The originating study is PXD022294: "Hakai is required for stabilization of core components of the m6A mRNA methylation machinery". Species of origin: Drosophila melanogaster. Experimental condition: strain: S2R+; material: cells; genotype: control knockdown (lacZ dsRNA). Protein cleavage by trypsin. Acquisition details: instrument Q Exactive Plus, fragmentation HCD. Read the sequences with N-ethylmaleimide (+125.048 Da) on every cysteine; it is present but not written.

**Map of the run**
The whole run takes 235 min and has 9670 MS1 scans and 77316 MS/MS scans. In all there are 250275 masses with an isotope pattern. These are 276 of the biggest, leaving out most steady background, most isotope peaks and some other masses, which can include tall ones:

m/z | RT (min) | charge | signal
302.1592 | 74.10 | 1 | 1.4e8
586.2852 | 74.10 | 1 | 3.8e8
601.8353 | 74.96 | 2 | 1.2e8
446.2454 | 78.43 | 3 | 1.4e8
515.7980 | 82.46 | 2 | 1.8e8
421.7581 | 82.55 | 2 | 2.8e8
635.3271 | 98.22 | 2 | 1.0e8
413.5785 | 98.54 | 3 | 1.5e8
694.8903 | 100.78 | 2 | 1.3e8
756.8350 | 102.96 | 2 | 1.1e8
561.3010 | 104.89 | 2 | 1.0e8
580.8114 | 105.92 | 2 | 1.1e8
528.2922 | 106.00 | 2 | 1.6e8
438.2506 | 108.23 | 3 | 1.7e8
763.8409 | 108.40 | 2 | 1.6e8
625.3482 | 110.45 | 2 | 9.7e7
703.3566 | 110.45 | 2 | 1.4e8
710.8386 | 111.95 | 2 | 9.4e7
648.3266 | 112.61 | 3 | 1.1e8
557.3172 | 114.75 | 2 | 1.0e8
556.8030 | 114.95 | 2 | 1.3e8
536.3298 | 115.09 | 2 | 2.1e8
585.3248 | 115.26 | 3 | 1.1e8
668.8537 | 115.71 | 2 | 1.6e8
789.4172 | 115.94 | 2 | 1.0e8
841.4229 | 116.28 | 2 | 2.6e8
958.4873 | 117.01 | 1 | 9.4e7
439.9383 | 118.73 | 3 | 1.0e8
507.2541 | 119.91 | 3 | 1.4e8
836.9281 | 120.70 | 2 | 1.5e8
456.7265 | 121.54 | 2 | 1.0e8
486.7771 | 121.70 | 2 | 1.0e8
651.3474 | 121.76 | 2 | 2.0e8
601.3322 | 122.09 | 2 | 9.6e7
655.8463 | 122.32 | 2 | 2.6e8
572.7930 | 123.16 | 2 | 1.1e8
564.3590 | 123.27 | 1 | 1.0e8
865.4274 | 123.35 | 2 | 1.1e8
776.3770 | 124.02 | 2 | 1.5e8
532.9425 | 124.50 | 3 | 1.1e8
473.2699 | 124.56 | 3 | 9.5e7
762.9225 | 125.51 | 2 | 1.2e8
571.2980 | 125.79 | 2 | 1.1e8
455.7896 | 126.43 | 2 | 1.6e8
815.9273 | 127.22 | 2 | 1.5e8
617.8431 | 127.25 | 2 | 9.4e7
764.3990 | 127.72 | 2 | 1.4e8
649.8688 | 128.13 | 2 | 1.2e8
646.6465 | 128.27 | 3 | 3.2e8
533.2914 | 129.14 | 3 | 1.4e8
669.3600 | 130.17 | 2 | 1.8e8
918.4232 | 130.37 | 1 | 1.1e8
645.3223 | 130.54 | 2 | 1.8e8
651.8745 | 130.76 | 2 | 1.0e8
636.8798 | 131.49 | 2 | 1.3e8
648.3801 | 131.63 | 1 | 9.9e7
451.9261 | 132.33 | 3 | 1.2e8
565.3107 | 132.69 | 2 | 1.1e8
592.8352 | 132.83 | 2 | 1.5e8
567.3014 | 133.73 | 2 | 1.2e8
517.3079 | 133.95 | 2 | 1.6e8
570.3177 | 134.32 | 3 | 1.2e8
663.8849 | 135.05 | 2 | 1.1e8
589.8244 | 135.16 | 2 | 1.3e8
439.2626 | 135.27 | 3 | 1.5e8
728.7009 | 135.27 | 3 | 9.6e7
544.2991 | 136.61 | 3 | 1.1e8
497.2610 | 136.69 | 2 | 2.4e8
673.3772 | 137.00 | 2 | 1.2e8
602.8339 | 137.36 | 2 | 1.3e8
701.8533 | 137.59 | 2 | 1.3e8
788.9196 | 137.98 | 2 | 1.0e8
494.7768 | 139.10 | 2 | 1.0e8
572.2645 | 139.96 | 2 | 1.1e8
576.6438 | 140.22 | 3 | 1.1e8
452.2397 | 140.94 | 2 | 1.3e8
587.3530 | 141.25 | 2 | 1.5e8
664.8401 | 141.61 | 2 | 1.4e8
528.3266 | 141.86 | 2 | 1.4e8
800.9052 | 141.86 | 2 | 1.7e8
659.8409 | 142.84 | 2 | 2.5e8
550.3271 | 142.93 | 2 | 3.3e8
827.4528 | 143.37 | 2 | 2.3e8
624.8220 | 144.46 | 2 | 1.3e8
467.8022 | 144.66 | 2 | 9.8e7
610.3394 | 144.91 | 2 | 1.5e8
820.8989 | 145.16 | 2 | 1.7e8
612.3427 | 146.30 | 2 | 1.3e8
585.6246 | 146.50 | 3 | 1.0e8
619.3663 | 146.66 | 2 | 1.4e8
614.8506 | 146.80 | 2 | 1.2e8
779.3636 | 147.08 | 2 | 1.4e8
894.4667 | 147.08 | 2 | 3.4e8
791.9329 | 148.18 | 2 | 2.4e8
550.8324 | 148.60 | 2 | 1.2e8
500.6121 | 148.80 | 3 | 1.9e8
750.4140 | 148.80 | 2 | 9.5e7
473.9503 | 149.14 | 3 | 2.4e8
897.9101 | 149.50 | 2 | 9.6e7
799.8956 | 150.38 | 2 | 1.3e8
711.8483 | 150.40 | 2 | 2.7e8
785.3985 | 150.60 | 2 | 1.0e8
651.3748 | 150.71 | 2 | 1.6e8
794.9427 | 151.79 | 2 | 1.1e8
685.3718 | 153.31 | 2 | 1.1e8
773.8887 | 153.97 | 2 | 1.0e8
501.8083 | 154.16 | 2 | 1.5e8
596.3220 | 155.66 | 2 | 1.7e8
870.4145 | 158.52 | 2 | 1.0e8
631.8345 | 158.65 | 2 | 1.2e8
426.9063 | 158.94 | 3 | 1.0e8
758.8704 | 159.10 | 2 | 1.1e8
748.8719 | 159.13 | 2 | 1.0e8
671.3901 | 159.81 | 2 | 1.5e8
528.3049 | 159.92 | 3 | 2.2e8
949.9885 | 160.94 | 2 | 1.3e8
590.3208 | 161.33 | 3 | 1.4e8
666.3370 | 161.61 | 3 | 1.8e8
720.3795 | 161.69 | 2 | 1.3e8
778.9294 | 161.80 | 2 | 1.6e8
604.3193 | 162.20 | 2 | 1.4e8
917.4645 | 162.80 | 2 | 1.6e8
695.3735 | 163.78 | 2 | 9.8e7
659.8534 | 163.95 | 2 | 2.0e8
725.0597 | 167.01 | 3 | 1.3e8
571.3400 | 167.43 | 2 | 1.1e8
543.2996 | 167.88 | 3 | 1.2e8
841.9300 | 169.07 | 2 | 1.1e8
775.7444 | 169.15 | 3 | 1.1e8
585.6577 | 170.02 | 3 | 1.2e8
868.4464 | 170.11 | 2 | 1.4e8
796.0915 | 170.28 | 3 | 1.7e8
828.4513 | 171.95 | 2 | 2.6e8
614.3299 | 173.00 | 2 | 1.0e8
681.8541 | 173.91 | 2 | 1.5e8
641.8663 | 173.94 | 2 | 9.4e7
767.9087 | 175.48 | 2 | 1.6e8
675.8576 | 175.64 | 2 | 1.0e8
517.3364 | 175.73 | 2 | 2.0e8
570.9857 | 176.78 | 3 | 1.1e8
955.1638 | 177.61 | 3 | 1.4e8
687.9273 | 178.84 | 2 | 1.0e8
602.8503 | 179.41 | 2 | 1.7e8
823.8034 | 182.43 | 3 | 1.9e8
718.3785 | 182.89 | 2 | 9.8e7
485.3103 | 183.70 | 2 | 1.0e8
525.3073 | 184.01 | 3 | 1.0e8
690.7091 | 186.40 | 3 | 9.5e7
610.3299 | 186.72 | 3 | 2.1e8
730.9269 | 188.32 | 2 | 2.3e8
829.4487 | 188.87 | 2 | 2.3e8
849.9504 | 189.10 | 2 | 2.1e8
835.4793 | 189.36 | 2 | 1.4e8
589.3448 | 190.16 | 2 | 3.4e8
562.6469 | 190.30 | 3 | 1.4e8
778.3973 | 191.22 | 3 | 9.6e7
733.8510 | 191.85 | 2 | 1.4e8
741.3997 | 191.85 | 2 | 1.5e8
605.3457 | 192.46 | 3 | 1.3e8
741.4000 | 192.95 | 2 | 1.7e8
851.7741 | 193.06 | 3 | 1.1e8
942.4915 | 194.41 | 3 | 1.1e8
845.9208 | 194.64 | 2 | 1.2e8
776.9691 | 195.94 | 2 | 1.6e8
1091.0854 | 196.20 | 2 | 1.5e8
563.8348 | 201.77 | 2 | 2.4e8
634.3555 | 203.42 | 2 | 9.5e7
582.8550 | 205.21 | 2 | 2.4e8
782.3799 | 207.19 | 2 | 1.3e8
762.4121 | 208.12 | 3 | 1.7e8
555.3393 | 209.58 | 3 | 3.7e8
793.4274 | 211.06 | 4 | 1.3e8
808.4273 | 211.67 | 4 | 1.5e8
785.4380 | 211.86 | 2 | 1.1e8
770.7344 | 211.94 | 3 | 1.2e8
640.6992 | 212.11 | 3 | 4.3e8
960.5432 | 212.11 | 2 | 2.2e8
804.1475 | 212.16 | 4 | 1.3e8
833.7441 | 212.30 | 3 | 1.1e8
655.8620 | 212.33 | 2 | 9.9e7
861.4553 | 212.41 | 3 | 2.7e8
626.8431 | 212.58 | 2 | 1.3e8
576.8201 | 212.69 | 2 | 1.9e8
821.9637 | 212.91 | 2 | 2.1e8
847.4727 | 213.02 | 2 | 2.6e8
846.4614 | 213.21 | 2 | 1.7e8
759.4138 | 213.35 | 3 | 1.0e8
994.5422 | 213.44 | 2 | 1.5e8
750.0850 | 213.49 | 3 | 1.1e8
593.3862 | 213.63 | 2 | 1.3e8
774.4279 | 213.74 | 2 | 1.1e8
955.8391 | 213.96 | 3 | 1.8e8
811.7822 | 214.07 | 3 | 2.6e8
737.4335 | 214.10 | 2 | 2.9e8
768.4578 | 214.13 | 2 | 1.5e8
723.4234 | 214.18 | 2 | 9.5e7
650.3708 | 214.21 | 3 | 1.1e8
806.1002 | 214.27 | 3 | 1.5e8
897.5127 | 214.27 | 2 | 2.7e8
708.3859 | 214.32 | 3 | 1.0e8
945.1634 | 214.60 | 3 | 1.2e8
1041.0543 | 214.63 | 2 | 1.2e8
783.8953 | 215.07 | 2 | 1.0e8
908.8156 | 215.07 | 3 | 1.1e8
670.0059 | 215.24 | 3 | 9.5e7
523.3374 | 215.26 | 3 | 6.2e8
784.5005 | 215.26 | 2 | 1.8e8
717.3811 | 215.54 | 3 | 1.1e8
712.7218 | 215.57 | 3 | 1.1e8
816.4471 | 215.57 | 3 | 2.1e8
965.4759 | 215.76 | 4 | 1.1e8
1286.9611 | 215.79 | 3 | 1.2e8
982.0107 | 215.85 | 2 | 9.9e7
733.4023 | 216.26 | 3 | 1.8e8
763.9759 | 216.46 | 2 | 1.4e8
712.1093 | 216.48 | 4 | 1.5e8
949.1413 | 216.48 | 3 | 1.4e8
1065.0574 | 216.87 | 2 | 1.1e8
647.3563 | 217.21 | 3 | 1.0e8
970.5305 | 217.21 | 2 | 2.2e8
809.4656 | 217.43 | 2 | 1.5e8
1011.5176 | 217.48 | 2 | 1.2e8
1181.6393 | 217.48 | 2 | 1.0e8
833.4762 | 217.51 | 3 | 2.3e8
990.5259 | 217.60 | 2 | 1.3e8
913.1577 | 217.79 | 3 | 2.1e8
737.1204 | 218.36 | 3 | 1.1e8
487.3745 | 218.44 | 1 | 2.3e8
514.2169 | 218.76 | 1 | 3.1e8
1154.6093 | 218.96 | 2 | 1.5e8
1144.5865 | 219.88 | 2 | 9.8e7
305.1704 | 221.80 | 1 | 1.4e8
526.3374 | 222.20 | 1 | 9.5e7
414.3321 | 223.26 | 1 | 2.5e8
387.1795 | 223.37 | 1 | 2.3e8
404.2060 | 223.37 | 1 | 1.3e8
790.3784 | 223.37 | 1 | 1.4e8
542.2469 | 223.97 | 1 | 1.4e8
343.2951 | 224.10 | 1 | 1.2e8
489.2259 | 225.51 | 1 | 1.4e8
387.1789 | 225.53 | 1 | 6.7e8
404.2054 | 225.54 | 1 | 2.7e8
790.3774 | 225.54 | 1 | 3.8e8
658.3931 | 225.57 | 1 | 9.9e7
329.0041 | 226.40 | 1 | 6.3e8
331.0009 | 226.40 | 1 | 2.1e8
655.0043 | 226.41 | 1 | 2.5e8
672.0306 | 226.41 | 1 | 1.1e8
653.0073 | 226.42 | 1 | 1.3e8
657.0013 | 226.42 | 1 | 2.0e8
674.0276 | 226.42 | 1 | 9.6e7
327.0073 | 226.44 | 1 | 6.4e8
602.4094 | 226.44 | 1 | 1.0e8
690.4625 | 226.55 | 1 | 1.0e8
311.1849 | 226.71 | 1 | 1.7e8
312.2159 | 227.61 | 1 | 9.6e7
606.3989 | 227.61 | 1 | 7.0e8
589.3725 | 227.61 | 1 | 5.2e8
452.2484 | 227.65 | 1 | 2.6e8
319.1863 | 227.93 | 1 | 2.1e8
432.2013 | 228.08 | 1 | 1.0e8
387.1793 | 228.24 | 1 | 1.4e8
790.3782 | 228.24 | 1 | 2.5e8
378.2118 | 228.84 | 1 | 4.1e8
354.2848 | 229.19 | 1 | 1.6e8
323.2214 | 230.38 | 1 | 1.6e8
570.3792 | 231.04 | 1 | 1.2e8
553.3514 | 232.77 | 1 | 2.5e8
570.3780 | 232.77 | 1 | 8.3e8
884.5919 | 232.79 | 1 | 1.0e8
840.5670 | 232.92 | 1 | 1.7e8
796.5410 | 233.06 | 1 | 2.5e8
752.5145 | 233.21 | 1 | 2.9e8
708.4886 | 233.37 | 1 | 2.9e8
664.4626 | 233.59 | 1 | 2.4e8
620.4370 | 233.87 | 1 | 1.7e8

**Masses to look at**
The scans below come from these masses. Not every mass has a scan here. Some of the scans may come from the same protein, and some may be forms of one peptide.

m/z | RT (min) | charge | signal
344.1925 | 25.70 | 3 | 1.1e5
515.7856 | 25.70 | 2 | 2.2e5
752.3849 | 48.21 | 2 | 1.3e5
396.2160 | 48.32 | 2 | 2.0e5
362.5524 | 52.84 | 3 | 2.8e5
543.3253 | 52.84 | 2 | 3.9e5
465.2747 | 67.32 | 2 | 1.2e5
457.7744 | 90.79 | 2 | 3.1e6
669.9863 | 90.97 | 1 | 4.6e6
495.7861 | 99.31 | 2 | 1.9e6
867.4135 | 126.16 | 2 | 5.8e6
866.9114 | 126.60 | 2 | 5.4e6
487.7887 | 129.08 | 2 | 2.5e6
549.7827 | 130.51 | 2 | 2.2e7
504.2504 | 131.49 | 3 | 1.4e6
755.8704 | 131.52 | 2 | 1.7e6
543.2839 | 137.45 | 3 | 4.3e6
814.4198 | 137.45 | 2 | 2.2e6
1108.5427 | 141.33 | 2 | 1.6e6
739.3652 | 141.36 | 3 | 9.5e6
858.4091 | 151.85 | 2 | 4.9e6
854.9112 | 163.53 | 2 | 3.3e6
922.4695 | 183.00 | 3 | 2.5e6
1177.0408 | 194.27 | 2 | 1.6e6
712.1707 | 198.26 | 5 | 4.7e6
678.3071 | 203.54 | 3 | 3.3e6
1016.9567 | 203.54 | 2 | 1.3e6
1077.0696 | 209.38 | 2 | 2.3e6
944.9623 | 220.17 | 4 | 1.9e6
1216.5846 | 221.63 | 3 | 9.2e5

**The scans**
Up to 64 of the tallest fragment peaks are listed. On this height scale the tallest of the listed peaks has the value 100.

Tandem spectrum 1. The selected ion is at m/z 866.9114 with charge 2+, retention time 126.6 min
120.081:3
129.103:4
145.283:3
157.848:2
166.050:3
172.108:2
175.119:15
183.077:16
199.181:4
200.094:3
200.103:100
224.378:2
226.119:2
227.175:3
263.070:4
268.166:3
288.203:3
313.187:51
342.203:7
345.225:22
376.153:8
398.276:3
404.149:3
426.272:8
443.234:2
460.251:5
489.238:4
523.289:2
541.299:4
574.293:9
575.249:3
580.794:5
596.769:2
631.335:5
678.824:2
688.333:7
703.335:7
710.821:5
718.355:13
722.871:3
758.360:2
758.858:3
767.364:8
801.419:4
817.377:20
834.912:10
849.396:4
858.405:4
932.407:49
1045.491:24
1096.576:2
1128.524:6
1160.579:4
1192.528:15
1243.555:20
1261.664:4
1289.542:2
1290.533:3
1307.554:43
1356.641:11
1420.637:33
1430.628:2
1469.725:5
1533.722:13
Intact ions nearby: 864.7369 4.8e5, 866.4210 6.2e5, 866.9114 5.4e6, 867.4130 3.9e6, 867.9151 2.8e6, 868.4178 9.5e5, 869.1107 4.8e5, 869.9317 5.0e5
Peaks accounted for:
b2	200.103
b3	313.187
y8	932.407
y11	1307.554
y12	1420.637
y9	1045.491
y3	345.225
y11-CH4SO	1243.555
y7	817.377
b2-NH3	183.077
y10	1192.528
y1	175.119
y13	1533.722
y12-CH4SO	1356.641
precursor-CH4SO 2+	834.912
y5	574.293
LDM(ox) internal	376.153
y13 2+	767.364
b4	426.272
y6	703.335
b6	688.333
ILD internal	342.203
y10-CH4SO	1128.524
y13-CH4SO	1469.725
y12 2+	710.821
y4	460.251
IL-CO internal	199.181
precursor-NH3 2+	858.405
ILDM(ox) internal	489.238
b5	541.299
b7	801.419
DM(ox) internal	263.070
y2	288.203
y13-NH3 2+	758.858
y11-NH3	1290.533
a4	398.276
IL internal	227.175
a2	172.108
b5-H2O	523.289
y13-H2O 2+	758.360
y10 2+	596.769
y12-CH4SO 2+	678.824
y11-H2O	1289.542
Sequence: AQILDM(ox)IDNENDGIR
Confidence: 99%

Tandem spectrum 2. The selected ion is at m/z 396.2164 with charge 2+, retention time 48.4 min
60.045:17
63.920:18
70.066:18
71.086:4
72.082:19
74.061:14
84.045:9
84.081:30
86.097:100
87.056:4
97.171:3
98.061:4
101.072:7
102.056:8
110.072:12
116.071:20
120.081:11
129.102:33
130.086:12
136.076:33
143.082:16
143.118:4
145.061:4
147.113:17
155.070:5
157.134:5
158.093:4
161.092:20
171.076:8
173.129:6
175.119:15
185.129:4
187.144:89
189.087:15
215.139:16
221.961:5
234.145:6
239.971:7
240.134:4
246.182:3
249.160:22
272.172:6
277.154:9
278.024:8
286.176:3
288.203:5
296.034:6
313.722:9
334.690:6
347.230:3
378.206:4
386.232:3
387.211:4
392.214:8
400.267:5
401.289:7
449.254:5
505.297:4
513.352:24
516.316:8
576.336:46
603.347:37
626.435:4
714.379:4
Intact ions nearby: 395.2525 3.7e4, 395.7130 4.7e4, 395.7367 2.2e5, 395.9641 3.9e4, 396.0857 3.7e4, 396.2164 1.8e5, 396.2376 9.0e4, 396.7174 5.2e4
Peaks accounted for:
L/I immonium	86.097
y5	603.347
a2	161.092
a1	60.045
b2	189.087
y1	175.119
T immonium	74.061
b2-H2O	171.076
y4	516.316
y3	401.289
y2	288.203
precursor-H2O 2+	387.211
y1-NH3	158.093
Sequence: STSDLIR
Confidence: 95%
Likely also present: TIALGTSK [z=2] - y1 147.113, b2 215.139, y2 234.145, b3 286.176, y4 392.214, y5 505.297, y6 576.336

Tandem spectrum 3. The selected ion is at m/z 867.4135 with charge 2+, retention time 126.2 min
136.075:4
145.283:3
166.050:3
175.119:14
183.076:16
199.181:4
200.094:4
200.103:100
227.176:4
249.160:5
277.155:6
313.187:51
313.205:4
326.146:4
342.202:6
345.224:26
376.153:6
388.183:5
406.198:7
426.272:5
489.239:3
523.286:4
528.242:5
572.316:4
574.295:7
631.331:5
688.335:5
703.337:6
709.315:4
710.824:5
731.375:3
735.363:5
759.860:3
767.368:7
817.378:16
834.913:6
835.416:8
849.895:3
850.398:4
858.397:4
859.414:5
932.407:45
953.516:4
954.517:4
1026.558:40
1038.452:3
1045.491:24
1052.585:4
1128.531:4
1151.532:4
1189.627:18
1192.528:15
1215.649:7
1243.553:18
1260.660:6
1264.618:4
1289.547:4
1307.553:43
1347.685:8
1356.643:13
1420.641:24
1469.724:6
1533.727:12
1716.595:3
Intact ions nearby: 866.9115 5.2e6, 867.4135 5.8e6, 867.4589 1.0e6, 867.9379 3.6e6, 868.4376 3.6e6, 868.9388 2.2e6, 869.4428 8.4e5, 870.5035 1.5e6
Peaks accounted for:
b2	200.103
b3	313.187
y8	932.407
y11	1307.553
y3	345.224
y9	1045.491
y12	1420.641
y11-CH4SO	1243.553
b2-NH3	183.076
y7	817.378
y10	1192.528
y1	175.119
y12-CH4SO	1356.643
y13	1533.727
precursor-CH4SO 2+ iso1	835.416
y5	574.295
y13 2+	767.368
precursor-CH4SO 2+	834.913
LDM(ox) internal	376.153
ILD internal	342.202
y13-CH4SO	1469.724
y6	703.337
y12 2+	710.824
b4	426.272
b6	688.335
y13-CH4SO 2+	735.363
IL internal	227.176
b5-H2O	523.286
y10-CH4SO	1128.531
precursor-NH3 2+	858.397
IL-CO internal	199.181
y11-H2O	1289.547
ILDM(ox) internal	489.239
Sequence: AQILDM(ox)IDNENDGIR as its M+1 isotope
Confidence: 99%

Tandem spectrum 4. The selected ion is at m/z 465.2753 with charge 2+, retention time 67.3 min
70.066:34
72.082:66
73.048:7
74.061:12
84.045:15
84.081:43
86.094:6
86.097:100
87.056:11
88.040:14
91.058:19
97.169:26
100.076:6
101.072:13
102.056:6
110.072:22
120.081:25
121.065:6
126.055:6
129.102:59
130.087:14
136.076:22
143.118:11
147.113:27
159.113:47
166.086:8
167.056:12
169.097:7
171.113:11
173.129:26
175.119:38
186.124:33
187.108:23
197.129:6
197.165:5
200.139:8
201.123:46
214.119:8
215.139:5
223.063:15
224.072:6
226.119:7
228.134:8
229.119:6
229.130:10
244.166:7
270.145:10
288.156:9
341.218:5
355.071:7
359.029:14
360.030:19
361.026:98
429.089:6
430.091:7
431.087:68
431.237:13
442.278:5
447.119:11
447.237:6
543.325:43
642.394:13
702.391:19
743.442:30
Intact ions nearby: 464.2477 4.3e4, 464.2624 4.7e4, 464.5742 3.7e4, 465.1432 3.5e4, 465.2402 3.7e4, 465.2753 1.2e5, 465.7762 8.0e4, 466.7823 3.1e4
Peaks accounted for:
V immonium	72.082
a2	159.113
y5	543.325
y1	175.119
P immonium	70.066
y7	743.442
b2	187.108
y6	642.394
T immonium	74.061
b3-H2O	270.145
b3	288.156
b2-H2O	169.097
y4	442.278
Sequence: SVTVTAPVR
Confidence: 99%

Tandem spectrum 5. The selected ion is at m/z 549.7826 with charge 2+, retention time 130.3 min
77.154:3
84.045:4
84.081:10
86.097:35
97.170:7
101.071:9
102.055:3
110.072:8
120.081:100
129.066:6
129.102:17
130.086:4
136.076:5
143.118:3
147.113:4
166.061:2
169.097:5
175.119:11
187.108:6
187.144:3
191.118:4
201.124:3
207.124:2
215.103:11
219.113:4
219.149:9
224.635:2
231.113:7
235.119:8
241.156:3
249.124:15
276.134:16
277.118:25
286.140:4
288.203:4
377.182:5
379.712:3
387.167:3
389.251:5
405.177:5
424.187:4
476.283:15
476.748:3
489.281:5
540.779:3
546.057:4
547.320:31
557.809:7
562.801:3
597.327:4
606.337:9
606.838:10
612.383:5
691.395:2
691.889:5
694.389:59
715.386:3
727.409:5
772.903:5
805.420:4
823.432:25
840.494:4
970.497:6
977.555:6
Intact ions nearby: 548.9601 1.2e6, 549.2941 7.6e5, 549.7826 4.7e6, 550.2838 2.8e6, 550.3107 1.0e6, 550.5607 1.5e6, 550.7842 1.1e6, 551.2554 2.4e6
Peaks accounted for:
F immonium	120.081
y6	694.389
L/I immonium	86.097
y5	547.320
y7	823.432
FE internal	277.118
b3	276.134
FE-CO internal	249.124
y4	476.283
y1	175.119
a2	101.071
b2	129.066
y8	970.497
y3	389.251
a4	377.182
b4	405.177
y7-H2O	805.420
AF-CO internal	191.118
E-H2O immonium	84.045
y2	288.203
AF internal	219.113
FEF internal	424.187
E immonium	102.055
b4-H2O	387.167
precursor-H2O 2+	540.779
y8-H2O 2+	476.748
Sequence: GAFEFASTIR
Confidence: 99%

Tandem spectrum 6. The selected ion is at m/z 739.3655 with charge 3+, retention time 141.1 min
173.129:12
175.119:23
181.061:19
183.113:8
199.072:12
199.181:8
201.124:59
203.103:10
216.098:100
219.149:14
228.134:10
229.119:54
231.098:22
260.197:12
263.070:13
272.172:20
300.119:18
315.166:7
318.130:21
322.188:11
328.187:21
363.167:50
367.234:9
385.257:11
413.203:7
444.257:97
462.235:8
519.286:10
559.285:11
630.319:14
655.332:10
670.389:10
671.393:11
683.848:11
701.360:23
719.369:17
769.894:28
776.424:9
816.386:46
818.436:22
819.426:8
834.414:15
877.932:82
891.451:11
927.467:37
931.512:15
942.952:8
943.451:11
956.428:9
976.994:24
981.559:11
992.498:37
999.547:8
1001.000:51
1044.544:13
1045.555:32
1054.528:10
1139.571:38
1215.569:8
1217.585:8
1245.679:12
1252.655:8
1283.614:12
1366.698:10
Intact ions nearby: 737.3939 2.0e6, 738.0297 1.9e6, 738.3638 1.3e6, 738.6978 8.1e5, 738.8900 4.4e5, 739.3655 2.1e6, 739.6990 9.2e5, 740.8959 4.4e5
Peaks accounted for:
b2	216.098
y16 2+	877.932
y18 2+	1001.000
b3	363.167
y10	1139.571
y17 2+	927.467
y9	992.498
y14 2+	769.894
y1	175.119
ET internal	231.098
SET internal	318.130
SET-H2O internal	300.119
y13 2+	719.369
y15 2+	834.414
b2-NH3	199.072
y8	891.451
y12 2+	683.848
y12	1366.698
ET-CO internal	203.103
y5	519.286
NL internal	228.134
y7	776.424
y11	1252.655
b4	462.235
Sequence: SQFVSETANLFTDEKTATAR
Confidence: 99%

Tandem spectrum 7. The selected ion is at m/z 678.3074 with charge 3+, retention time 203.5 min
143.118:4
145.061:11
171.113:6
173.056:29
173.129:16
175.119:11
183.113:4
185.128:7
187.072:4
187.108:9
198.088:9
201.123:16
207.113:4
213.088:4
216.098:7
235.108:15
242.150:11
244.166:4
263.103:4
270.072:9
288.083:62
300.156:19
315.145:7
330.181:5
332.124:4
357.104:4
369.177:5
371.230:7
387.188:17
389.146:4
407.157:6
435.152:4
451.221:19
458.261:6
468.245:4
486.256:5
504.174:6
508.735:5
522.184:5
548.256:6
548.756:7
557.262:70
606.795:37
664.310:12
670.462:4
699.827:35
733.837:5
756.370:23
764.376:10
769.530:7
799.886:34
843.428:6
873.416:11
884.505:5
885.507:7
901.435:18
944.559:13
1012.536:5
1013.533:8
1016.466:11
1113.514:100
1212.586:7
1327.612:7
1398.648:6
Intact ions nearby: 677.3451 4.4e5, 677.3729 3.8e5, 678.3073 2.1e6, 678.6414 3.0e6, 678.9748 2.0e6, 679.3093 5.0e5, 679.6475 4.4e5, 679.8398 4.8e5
Peaks accounted for:
y8	1113.514
y8 2+	557.262
b3	288.083
y9 2+	606.795
y11 2+	699.827
y13 2+	799.886
b2	173.056
y12 2+	756.370
y6 2+	451.221
LAD internal	300.156
y6	901.435
SLAD internal	387.188
SL-CO internal	173.129
SL internal	201.123
FS internal	235.108
y10 2+	664.310
y14 2+	873.416
y1	175.119
y7	1016.466
a2	145.061
y5	764.376
b3-H2O	270.072
y9	1212.586
y10	1327.612
y8-H2O 2+ iso1	548.756
LA internal	185.128
y8-H2O 2+	548.256
y11	1398.648
a4	407.157
b5-H2O	504.174
b5	522.184
y7 2+	508.735
b4	435.152
SL-H2O internal	183.113
FS-CO internal	207.113
AD internal	187.072
PD internal	213.088
DF internal	263.103
Sequence: DGDFSLADVPDHCTLFR
Confidence: 99%

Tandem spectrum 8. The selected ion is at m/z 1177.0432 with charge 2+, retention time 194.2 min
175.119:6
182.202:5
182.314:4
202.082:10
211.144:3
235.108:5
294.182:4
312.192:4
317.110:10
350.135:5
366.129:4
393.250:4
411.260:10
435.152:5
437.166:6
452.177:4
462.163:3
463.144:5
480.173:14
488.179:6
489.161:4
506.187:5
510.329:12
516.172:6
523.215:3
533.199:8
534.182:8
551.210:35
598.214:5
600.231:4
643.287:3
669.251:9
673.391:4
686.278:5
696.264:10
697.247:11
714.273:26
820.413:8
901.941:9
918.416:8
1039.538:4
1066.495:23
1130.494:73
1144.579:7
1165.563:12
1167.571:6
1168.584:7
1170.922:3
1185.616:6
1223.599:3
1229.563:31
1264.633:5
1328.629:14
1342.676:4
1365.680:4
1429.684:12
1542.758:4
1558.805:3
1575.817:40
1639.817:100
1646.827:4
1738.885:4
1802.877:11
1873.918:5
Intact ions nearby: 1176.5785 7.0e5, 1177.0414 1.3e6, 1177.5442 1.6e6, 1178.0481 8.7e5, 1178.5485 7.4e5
Peaks accounted for:
y14	1639.817
y9	1130.494
y14-CH4SO	1575.817
b5	551.210
y10	1229.563
b6	714.273
y9-CH4SO	1066.495
y11	1328.629
b4	480.173
y12	1429.684
y10-CH4SO	1165.563
PLTVV internal	510.329
b6-NH3	697.247
y15	1802.877
PLTV internal	411.260
b2	202.082
b6-H2O	696.264
b3	317.110
y15 2+	901.941
b5-H2O	533.199
y7	918.416
b5-NH3	534.182
y14 2+	820.413
y1	175.119
SDYA internal	437.166
b4-NH3	463.144
a6	686.278
y11-CH4SO	1264.633
YA internal	235.108
y16	1873.918
DYA internal	350.135
PLT-H2O internal	294.182
y13	1542.758
y12-CH4SO	1365.680
y15-CH4SO	1738.885
PLT internal	312.192
SDY internal	366.129
a4	452.177
PL internal	211.144
a5	523.215
y5	643.287
b4-H2O	462.163
b11	1223.599
Sequence: NSDYAYPLTVVPDQFSM(ox)AYR
Confidence: 99%

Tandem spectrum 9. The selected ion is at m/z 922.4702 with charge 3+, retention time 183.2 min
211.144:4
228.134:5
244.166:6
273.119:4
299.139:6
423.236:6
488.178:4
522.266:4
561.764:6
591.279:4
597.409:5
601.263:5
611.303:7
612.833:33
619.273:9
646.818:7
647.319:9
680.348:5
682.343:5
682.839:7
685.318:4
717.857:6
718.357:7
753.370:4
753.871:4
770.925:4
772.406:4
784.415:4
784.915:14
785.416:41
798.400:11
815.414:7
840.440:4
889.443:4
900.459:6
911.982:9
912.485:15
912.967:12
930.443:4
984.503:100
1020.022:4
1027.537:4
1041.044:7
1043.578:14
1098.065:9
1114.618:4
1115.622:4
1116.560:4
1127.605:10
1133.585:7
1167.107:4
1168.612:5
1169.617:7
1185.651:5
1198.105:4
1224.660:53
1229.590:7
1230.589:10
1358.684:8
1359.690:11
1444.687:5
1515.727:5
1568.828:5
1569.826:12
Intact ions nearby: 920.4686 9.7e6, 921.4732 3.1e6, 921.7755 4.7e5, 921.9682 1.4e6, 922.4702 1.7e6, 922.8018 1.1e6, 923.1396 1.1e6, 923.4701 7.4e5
Peaks accounted for:
y17 2+	984.503
b8	798.400
y19 2+	1098.065
y18 2+	1041.044
y20 2+	1133.585
y15 2+	900.459
y4	522.266
b7	685.318
y21 2+	1198.105
Sequence: AVAEEANIPAPPNLLPPRDYDEAFR
Confidence: 90%

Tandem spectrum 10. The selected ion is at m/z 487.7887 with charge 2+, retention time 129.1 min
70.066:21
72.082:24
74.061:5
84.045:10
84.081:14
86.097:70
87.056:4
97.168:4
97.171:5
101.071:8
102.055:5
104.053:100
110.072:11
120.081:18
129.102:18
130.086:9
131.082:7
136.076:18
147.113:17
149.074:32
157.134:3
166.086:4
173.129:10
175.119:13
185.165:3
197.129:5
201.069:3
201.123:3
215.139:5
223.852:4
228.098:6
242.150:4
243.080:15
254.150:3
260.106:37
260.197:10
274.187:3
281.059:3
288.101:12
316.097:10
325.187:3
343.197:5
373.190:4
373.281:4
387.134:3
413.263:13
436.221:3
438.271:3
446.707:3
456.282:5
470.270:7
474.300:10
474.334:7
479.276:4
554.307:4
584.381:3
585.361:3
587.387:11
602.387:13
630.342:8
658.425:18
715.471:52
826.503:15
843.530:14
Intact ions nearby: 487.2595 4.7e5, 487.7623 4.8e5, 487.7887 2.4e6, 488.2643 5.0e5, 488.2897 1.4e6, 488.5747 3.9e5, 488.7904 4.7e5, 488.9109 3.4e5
Peaks accounted for:
M immonium	104.053
L/I immonium	86.097
y6	715.471
b2	260.106
y1-H2O	129.102
y1	147.113
b2-NH3	243.080
y7-NH3	826.503
y7	843.530
K-NH3 immonium	84.081
y5	602.387
y7-H2O 2+	413.263
y2	260.197
Q-NH3 immonium	84.045
y1-NH3	130.086
Q immonium	101.071
y4	474.334
LQTL internal	456.282
LQT internal	343.197
T immonium	74.061
TL internal	215.139
TL-H2O internal	197.129
y3	373.281
precursor-NH3 2+	479.276
QL internal	242.150
b3	373.190
LQT-H2O internal	325.187
y5-H2O	584.381
y5-NH3	585.361
Sequence: MQLQTLLK
Confidence: 99%

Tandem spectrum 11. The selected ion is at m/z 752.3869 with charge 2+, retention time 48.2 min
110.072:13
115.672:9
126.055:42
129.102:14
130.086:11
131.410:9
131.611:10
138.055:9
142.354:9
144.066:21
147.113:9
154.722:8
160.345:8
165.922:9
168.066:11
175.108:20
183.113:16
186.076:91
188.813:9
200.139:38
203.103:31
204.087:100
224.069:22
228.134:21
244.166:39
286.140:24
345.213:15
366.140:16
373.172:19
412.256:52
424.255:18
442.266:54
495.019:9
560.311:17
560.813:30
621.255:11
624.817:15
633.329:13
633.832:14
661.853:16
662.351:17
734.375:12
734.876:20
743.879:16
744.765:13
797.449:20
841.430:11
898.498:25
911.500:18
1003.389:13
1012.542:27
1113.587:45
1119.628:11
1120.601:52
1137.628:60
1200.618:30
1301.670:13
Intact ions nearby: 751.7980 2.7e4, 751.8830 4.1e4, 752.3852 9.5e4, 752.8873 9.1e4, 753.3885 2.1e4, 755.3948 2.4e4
Peaks accounted for:
y4	442.266
y10	1113.587
y2	244.166
b2	203.103
y11	1200.618
y9	1012.542
y8	898.498
b3-H2O	286.140
a2	175.108
y7	797.449
b4-H2O	373.172
y4-H2O	424.255
precursor-NH3 2+	743.879
y3	345.213
y1-H2O	129.102
y12	1301.670
y1-NH3	130.086
y1	147.113
Sequence: TTTSTNTNLQPTPK
Confidence: 99%

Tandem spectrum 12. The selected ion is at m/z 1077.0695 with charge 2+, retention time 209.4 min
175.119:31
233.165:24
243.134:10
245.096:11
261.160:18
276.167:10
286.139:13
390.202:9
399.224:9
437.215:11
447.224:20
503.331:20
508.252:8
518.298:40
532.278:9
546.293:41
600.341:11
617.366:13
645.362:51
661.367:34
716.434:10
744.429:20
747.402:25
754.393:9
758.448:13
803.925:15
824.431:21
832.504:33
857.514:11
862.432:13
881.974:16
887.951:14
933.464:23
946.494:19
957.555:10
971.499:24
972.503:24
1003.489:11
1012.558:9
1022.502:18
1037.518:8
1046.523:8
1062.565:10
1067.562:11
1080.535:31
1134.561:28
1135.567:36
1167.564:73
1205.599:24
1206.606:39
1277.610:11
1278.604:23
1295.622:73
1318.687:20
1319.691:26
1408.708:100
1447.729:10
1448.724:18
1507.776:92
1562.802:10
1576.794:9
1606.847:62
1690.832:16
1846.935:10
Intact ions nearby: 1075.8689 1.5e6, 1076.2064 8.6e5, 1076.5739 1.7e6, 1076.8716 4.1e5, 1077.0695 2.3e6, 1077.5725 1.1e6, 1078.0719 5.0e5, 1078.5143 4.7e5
Peaks accounted for:
y12	1408.708
y13	1507.776
y11	1295.622
y10	1167.564
y14	1606.847
b6	645.362
b5	546.293
a5	518.298
y1	175.119
y9	1080.535
y6	747.402
a2	233.165
y11-NH3	1278.604
y8	933.464
b7	744.429
b4	447.224
y4	503.331
y17 2+	946.494
b2	261.160
y16 2+	881.974
y14 2+	803.925
y7	862.432
a6	617.366
EGV internal	286.139
b8	857.514
precursor-H2O 2+	1067.562
y11-H2O	1277.610
y5-H2O	600.341
a7	716.434
LE internal	243.134
LEGV internal	399.224
b3	390.202
y13 2+	754.393
Sequence: FLEGVVVLQSFADEDSLKR as its M+1 isotope
Confidence: 99%

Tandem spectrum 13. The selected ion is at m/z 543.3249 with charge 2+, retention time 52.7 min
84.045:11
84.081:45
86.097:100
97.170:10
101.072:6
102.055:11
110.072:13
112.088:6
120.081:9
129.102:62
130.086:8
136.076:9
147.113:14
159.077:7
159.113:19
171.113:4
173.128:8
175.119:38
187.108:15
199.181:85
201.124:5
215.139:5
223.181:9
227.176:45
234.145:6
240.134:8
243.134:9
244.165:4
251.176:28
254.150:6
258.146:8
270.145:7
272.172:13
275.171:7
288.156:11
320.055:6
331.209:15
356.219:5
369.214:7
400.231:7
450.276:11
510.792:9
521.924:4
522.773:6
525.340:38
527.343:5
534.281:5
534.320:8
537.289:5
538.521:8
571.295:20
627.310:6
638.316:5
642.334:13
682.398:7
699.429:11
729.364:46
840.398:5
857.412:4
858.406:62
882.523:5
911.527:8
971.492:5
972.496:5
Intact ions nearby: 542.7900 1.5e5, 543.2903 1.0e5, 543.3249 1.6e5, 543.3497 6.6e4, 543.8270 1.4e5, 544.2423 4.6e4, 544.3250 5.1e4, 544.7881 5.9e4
Compared with scan 4, this peptide measures about 156.10 Da heavier. The peaks in common include that scan's b2, b3 and y1. Moved by the same mass: that scan's y5 to 699.429 (y6 here).
Peaks accounted for:
y1	175.119
a2	159.113
b2	187.108
b3	288.156
y6	699.429
y8 2+	450.276
precursor-H2O 2+	534.320
b9	911.527
y6-NH3	682.398
b4-H2O	369.214
b3-H2O	270.145
R-NH3 immonium	112.088
y8-NH3	882.523
y4	527.343
Sequence: SVTVTAPVRR
Confidence: 95%
Likely also present: LLESAGNGAPR [z=2] - b2 227.176, y2 272.172, b3 356.219, y4 400.231, y6 571.295, y7 642.334, y8 729.364, y9 858.406, y10 971.492

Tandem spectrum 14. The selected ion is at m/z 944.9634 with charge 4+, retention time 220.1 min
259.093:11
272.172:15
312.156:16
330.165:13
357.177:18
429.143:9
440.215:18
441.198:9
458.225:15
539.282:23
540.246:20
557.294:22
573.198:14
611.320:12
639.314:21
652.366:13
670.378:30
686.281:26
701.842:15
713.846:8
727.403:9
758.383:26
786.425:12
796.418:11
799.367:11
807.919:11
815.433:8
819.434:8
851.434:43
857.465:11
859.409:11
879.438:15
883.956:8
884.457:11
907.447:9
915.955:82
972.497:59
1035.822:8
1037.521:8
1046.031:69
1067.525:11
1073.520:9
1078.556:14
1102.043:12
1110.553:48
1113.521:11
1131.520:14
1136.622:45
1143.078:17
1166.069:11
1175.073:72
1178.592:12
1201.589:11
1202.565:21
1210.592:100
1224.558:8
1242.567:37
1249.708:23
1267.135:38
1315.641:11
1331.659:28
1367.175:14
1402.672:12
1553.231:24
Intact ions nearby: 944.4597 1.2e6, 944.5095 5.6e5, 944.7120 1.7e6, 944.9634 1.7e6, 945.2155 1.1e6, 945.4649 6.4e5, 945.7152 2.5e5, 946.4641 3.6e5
Peaks accounted for:
y21 2+	1210.592
y16 2+	915.955
y20 2+	1175.073
y18 2+	1046.031
y17 2+	972.497
y19 2+	1110.553
y15 2+	851.434
y22 2+	1267.135
b11	1242.567
b6	670.378
y23 2+	1331.659
y13 2+	758.383
y27 2+	1553.231
b5-H2O	539.282
b5	557.294
y10	1202.565
b3	357.177
y20-CH4SO 2+	1143.078
ETV-H2O internal	312.156
b4	458.225
y7	879.438
y12 2+	701.842
y24 2+	1367.175
y19-CH4SO 2+	1078.556
y9	1131.520
ETV internal	330.165
b6-H2O	652.366
y12	1402.672
y19-NH3 2+	1102.043
y21-CH4SO 2+	1178.592
y20-H2O 2+	1166.069
y21-H2O 2+	1201.589
y11	1315.641
b8-H2O	796.418
y14 2+	807.919
y16-CH4SO 2+ iso1	884.457
y9-CH4SO	1067.525
b10	1113.521
EE internal	259.093
b7	727.403
b4-NH3	441.198
y28 3+	1073.520
y16-NH3 2+	907.447
CAE internal	429.143
y16-CH4SO 2+	883.956
y27 3+	1035.822
b11-H2O	1224.558
y15-CH4SO 2+	819.434
y7-CH4SO	815.433
y18-NH3 2+	1037.521
Sequence: VQETVLGSCAELAEEFLESVLSLAHDSNM(ox)EVRK as its M+2 isotope
Confidence: 98%

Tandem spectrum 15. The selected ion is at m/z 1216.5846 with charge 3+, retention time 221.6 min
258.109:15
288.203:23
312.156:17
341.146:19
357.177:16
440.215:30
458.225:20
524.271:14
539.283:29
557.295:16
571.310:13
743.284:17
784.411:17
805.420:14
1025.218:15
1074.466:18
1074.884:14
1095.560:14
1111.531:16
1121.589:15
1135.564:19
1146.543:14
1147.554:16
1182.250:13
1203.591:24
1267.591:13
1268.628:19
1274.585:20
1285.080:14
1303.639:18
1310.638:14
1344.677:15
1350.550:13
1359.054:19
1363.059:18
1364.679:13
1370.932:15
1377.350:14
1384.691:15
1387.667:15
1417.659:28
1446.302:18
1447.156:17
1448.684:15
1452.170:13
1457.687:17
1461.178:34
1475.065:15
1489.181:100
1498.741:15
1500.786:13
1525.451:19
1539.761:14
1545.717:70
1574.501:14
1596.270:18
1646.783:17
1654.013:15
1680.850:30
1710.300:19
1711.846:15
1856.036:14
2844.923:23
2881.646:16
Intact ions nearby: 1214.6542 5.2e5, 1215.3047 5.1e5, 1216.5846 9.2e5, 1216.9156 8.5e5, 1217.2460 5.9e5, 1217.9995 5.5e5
Peaks accounted for:
y26 2+	1489.181
y27 2+	1545.717
b4-H2O	440.215
b5-H2O	539.283
b4	458.225
y11	1274.585
y30 2+	1710.300
y9	1074.466
b5	557.295
b3	357.177
y12	1387.667
b26 2+	1448.684
y20 2+	1146.543
y22 2+	1267.591
y25-NH3 2+	1452.170
Sequence: VQETVLGSCAELAEEFLESVLSLAHDSNM(ox)EVR as its M+1 isotope
Confidence: 85%

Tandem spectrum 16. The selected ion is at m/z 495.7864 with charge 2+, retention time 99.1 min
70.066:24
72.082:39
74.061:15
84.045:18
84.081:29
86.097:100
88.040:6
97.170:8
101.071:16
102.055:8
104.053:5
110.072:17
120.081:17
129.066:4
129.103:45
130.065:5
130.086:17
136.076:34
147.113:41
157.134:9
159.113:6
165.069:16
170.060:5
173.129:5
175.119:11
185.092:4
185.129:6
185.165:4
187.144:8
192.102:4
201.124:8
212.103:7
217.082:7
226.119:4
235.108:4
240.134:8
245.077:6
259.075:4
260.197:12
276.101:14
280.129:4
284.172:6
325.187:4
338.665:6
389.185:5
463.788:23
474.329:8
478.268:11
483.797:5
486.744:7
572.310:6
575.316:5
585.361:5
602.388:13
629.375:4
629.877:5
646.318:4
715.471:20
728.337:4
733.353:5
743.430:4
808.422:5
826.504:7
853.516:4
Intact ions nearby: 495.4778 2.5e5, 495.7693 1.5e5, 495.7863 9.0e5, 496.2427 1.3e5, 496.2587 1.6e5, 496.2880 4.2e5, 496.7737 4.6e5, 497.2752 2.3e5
Compared with scan 10, the neutral mass is about 16.00 Da heavier. The peaks in common include that scan's y1, y2, y4, y5 and y6. Moved by the same mass: scan 10's b2 to 276.101, b3 to 389.185.
Peaks accounted for:
L/I immonium	86.097
y1-H2O	129.103
y1	147.113
K-NH3 immonium	84.081
precursor-CH4SO 2+	463.788
y6	715.471
Q-NH3 immonium	84.045
y1-NH3	130.086
Q immonium	101.071
T immonium	74.061
b2	276.101
y5	602.388
y2	260.197
y4	474.329
y7-NH3	826.504
b2-CH4SO	212.103
y5-NH3	585.361
M immonium	104.053
b3	389.185
b2-NH3	259.075
b3-CH4SO	325.187
Sequence: M(ox)QLQTLLK
Confidence: 99%

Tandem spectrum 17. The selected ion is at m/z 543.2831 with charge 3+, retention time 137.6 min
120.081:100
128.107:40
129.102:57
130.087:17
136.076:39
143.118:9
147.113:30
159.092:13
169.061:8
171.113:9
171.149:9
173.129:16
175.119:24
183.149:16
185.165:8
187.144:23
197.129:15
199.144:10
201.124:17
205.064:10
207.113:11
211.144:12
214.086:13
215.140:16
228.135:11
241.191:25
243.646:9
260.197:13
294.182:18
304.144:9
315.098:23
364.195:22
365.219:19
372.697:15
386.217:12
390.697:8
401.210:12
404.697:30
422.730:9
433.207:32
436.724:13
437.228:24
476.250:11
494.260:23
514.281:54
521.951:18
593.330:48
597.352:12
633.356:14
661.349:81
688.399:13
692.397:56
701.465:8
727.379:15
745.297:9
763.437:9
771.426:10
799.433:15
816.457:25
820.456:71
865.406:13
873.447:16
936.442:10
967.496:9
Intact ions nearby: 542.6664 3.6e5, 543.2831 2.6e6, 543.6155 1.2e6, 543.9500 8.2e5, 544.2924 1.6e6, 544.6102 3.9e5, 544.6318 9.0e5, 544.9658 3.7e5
Peaks accounted for:
F immonium	120.081
b5	661.349
y8	820.456
y1-H2O	129.102
y6	692.397
b4	514.281
y5	593.330
b7 2+	433.207
y1	147.113
b6 2+	404.697
y4	494.260
y3	365.219
precursor-CH4SO 3+	521.951
y2	294.182
y1-NH3	130.087
PI-CO internal	183.149
a5	633.356
b7	865.406
PI internal	211.144
b5-CH4SO	597.352
GAV internal	228.135
y4-H2O	476.250
M(ox)G internal	205.064
VV internal	199.144
b8	936.442
b2	304.144
AV-CO internal	143.118
VV-CO internal	171.149
y7	763.437
AV internal	171.113
y9	967.496
Sequence: M(ox)RPIFM(ox)GAVVEAFK
Confidence: 99%

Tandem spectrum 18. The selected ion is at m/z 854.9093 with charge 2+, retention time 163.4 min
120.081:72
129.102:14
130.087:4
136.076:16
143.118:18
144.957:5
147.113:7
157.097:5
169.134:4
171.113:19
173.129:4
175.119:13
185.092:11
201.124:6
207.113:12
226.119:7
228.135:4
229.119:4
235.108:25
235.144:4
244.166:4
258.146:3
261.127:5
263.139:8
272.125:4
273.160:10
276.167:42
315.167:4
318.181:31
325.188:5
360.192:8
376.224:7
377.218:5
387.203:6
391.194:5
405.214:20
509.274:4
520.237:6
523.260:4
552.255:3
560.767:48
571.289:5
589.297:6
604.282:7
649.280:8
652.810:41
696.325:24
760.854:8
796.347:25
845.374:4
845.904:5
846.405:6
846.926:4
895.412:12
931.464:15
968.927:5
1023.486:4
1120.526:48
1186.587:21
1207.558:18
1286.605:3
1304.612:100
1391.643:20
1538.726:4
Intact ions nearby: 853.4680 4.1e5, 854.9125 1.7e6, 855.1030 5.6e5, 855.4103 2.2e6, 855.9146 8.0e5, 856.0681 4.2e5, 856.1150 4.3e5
Peaks accounted for:
y11	1304.612
F immonium	120.081
y9	1120.526
y9 2+	560.767
y2	276.167
y11 2+	652.810
b3	318.181
y6	796.347
FS internal	235.108
y12 2+	696.325
y12	1391.643
b4	405.214
b2	171.113
y10	1207.558
a2	143.118
y1	175.119
y7	895.412
FS-CO internal	207.113
SP internal	185.092
y13-H2O 2+	760.854
y5	649.280
PQ internal	226.119
y10 2+	604.282
b4-H2O	387.203
b6	589.297
y4	520.237
precursor-NH3 2+	846.405
y3	391.194
a4	377.218
PQV internal	325.188
precursor-H2O 2+	845.904
SP-CO internal	157.097
b6-H2O	571.289
PSPQV internal	509.274
y13	1538.726
QV internal	228.135
SPS internal	272.125
y9-NH3 2+	552.255
y11-H2O	1286.605
Sequence: GLFSPSPQVFEEDTR
Confidence: 99%

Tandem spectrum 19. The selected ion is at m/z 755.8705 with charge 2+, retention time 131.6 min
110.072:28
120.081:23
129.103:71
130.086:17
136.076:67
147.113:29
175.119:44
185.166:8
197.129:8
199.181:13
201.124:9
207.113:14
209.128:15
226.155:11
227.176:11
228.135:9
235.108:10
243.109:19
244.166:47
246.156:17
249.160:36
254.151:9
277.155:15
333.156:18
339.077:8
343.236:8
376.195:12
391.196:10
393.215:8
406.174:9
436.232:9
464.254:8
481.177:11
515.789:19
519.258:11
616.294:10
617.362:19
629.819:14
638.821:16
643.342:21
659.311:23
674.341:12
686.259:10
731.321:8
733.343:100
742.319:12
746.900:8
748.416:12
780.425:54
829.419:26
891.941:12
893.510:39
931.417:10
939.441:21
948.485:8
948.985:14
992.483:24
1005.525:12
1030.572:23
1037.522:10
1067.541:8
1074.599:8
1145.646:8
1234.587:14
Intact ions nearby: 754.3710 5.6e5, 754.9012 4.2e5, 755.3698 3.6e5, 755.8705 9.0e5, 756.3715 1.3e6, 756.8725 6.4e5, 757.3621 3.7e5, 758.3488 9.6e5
Peaks accounted for:
y1-H2O	129.103
Y immonium	136.076
y2	244.166
a2	249.160
y1	147.113
y8	829.419
y9	992.483
y7	643.342
y1-NH3	130.086
b2	277.155
y11	1234.587
y12 2+	674.341
y2-H2O	226.155
b4	519.258
b3	391.196
NQY internal	406.174
y3	343.236
Sequence: YLNQYWGAGDVPK
Confidence: 99%

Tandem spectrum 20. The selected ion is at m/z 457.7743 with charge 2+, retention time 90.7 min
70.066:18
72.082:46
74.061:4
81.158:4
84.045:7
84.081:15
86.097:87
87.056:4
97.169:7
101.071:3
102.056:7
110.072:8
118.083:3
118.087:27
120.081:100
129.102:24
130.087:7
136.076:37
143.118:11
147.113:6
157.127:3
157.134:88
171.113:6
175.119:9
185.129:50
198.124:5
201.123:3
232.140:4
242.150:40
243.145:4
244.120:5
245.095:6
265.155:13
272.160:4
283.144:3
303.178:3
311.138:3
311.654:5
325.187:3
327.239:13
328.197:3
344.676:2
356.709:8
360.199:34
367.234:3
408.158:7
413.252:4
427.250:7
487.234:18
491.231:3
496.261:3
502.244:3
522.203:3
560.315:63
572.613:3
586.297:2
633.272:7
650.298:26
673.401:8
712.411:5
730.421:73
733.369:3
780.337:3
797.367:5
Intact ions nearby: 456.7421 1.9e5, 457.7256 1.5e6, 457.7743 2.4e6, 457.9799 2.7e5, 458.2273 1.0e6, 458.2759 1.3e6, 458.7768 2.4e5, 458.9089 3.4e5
Peaks accounted for:
a2	157.134
L/I immonium	86.097
y8	730.421
y6	560.315
b2	185.129
V immonium	72.082
b3	242.150
y4	360.199
LG-CO internal	143.118
y1	175.119
y8-H2O 2+	356.709
y7	673.401
LG internal	171.113
y8-H2O	712.411
y2	232.140
y9-H2O 2+	413.252
T immonium	74.061
GLT internal	272.160
y3	303.178
TV internal	201.123
y7-H2O 2+	328.197
Sequence: ALGLTVGAGR
Confidence: 99%

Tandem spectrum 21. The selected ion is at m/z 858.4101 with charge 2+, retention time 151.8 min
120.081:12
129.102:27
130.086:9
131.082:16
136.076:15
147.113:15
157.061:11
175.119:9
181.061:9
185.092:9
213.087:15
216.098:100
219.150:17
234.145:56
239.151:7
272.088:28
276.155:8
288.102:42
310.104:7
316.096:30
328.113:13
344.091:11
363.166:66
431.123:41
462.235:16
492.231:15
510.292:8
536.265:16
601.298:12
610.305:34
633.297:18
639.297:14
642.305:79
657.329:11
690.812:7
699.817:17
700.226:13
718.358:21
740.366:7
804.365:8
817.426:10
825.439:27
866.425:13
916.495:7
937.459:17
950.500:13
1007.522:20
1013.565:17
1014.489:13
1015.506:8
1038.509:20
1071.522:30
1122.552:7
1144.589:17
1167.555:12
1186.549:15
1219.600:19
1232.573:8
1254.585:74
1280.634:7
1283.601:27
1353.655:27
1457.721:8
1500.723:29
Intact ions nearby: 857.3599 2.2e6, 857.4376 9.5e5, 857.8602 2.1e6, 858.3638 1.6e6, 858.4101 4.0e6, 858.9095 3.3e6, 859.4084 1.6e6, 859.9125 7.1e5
Compared with scan 6, this peptide measures about 500.27 Da lighter. Shared peaks include that scan's b2, b3 and b4. Moved by the same mass: that scan's y7 to 276.155 (y2 here), y9 to 492.231 (y4 here), y10 to 639.297 (y5 here), y12 to 866.425 (y7 here).
Peaks accounted for:
b2	216.098
y11	1254.585
b3	363.166
y13	1500.723
y1-H2O	129.102
y12	1353.655
y9	1038.509
y8	937.459
b4	462.235
y1	147.113
y4	492.231
y5	639.297
y7	866.425
y10	1167.555
F immonium	120.081
y1-NH3	130.086
y2	276.155
Sequence: SQFVSETANLFTDEK
Confidence: 99%
Likely also present: SCDPDGPLM(ox)M(ox)YISK [z=2] - y2 234.145, b2 316.096, b3 431.123, y4 510.292, y5 657.329, b6 700.226, y6 804.365, y9 1071.522, y10 1186.549, y11 1283.601

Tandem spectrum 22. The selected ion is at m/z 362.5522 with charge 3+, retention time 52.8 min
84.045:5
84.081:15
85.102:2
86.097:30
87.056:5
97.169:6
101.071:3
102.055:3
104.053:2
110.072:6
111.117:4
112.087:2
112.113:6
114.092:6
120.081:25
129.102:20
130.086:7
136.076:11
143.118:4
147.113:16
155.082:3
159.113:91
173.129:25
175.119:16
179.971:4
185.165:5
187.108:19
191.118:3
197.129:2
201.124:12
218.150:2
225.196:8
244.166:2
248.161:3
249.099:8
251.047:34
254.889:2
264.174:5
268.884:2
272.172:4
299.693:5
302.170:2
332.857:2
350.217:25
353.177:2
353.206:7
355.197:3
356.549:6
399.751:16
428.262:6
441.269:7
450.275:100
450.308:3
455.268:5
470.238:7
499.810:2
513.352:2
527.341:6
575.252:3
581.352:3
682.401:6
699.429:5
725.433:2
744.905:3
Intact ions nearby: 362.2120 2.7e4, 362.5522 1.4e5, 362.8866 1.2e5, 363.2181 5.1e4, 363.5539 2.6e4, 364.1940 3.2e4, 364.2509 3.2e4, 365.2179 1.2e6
The same neutral mass as scan 13, at another charge and at about the same time. The peaks in common include scan 13's b2, y1, y4, y6 and y8 2+.
Peaks accounted for:
y8 2+	450.275
a2	159.113
VT-CO internal	173.129
y6 2+	350.217
b2	187.108
y7 2+	399.751
y1	175.119
VT internal	201.124
y8-H2O 2+	441.269
y6-NH3	682.401
precursor-H2O 3+	356.549
y4	527.341
y4 2+	264.174
y5 2+	299.693
y6	699.429
y5-NH3	581.352
TVT internal	302.170
PV internal	197.129
y9 2+	499.810
R-NH3 immonium	112.087
Sequence: SVTVTAPVRR
Confidence: 99%

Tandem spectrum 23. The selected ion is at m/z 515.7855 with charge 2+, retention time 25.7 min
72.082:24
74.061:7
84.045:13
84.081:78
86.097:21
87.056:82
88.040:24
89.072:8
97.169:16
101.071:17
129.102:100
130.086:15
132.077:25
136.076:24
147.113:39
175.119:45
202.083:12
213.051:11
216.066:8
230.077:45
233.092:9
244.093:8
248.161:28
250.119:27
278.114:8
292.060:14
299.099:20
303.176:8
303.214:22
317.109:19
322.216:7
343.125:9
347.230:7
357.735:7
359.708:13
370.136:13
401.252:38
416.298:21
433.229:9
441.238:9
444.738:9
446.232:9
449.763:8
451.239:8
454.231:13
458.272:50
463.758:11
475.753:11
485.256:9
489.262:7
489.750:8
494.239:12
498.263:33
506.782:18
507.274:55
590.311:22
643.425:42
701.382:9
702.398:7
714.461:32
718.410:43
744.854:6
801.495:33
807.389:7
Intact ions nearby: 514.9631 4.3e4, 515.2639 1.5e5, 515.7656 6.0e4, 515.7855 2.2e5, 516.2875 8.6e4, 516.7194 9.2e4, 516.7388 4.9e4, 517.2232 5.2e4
Peaks accounted for:
N immonium	87.056
K-NH3 immonium	84.081
precursor-NH3 2+	507.274
y8 2+	458.272
y1	175.119
b2	230.077
y5	643.425
y7 2+	401.252
y7	801.495
y6	714.461
a1	88.040
V immonium	72.082
y2	303.214
L/I immonium	86.097
y3	416.298
b3-H2O	299.099
b3	317.109
precursor-H2O 2+	506.782
Q immonium	101.071
b4-H2O	370.136
Q-NH3 immonium	84.045
a2	202.083
b2-NH3	213.051
y8-NH3 2+	449.763
y5 2+	322.216
y6 2+	357.735
Sequence: DNSAQVIKR
Confidence: 99%

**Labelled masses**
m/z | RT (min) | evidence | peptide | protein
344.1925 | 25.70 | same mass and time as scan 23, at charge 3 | DNSAQVIKR | Sym
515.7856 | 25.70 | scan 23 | DNSAQVIKR | Sym
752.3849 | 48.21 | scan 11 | TTTSTNTNLQPTPK | e(y)3
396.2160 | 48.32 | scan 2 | STSDLIR | e(y)3
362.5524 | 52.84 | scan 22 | SVTVTAPVRR | e(y)3
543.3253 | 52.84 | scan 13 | SVTVTAPVRR | e(y)3
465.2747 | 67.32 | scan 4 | SVTVTAPVR | e(y)3
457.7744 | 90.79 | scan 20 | ALGLTVGAGR | e(y)3
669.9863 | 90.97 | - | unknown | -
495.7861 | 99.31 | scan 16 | M(ox)QLQTLLK | Sym
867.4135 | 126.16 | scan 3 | AQILDM(ox)IDNENDGIR as its M+1 isotope | Sym
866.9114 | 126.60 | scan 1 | AQILDM(ox)IDNENDGIR | Sym
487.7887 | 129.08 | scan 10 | MQLQTLLK | Sym
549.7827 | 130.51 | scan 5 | GAFEFASTIR | Sym
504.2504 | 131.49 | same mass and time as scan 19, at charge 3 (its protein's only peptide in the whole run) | YLNQYWGAGDVPK | LD10990p (Q86NX7) (rests on one peptide)
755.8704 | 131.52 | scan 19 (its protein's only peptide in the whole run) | YLNQYWGAGDVPK | LD10990p (Q86NX7) (rests on one peptide)
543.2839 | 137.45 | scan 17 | M(ox)RPIFM(ox)GAVVEAFK | Sym
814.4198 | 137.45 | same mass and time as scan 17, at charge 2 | M(ox)RPIFM(ox)GAVVEAFK | Sym
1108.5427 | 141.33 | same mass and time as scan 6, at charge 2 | SQFVSETANLFTDEKTATAR | Sym
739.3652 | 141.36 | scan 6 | SQFVSETANLFTDEKTATAR | Sym
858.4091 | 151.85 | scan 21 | SQFVSETANLFTDEK | Sym
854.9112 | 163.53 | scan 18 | GLFSPSPQVFEEDTR | e(y)3
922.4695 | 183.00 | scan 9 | AVAEEANIPAPPNLLPPRDYDEAFR | e(y)3
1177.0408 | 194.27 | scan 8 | NSDYAYPLTVVPDQFSM(ox)AYR | e(y)3
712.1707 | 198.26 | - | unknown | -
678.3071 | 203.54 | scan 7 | DGDFSLADVPDHCTLFR | Sym
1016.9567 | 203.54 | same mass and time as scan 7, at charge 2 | DGDFSLADVPDHCTLFR | Sym
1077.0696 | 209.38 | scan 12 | FLEGVVVLQSFADEDSLKR as its M+1 isotope | Sym
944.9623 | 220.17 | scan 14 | VQETVLGSCAELAEEFLESVLSLAHDSNM(ox)EVRK as its M+2 isotope | Sym
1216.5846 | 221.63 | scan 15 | VQETVLGSCAELAEEFLESVLSLAHDSNM(ox)EVR as its M+1 isotope | Sym

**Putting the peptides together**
- Scans 1, 3, 5, 6, 7, 10, 12, 14, 15, 16, 17, 21 and 23: 11 peptides of Symplekin (Sym, Q8MSU4). These scans cover residues 8-27, 52-84, 114-122, 160-174, 180-215, 257-270, 294-301 and 304-313 of its 1165 residues.
- Scans 2, 4, 8, 9, 11, 13, 18, 20 and 22: 8 peptides of Supporter of activation of yellow protein (e(y)3, Q9VWF2). These scans cover residues 979-992, 1221-1235, 1430-1439, 1494-1545 and 1604-1613 of its 2006 residues.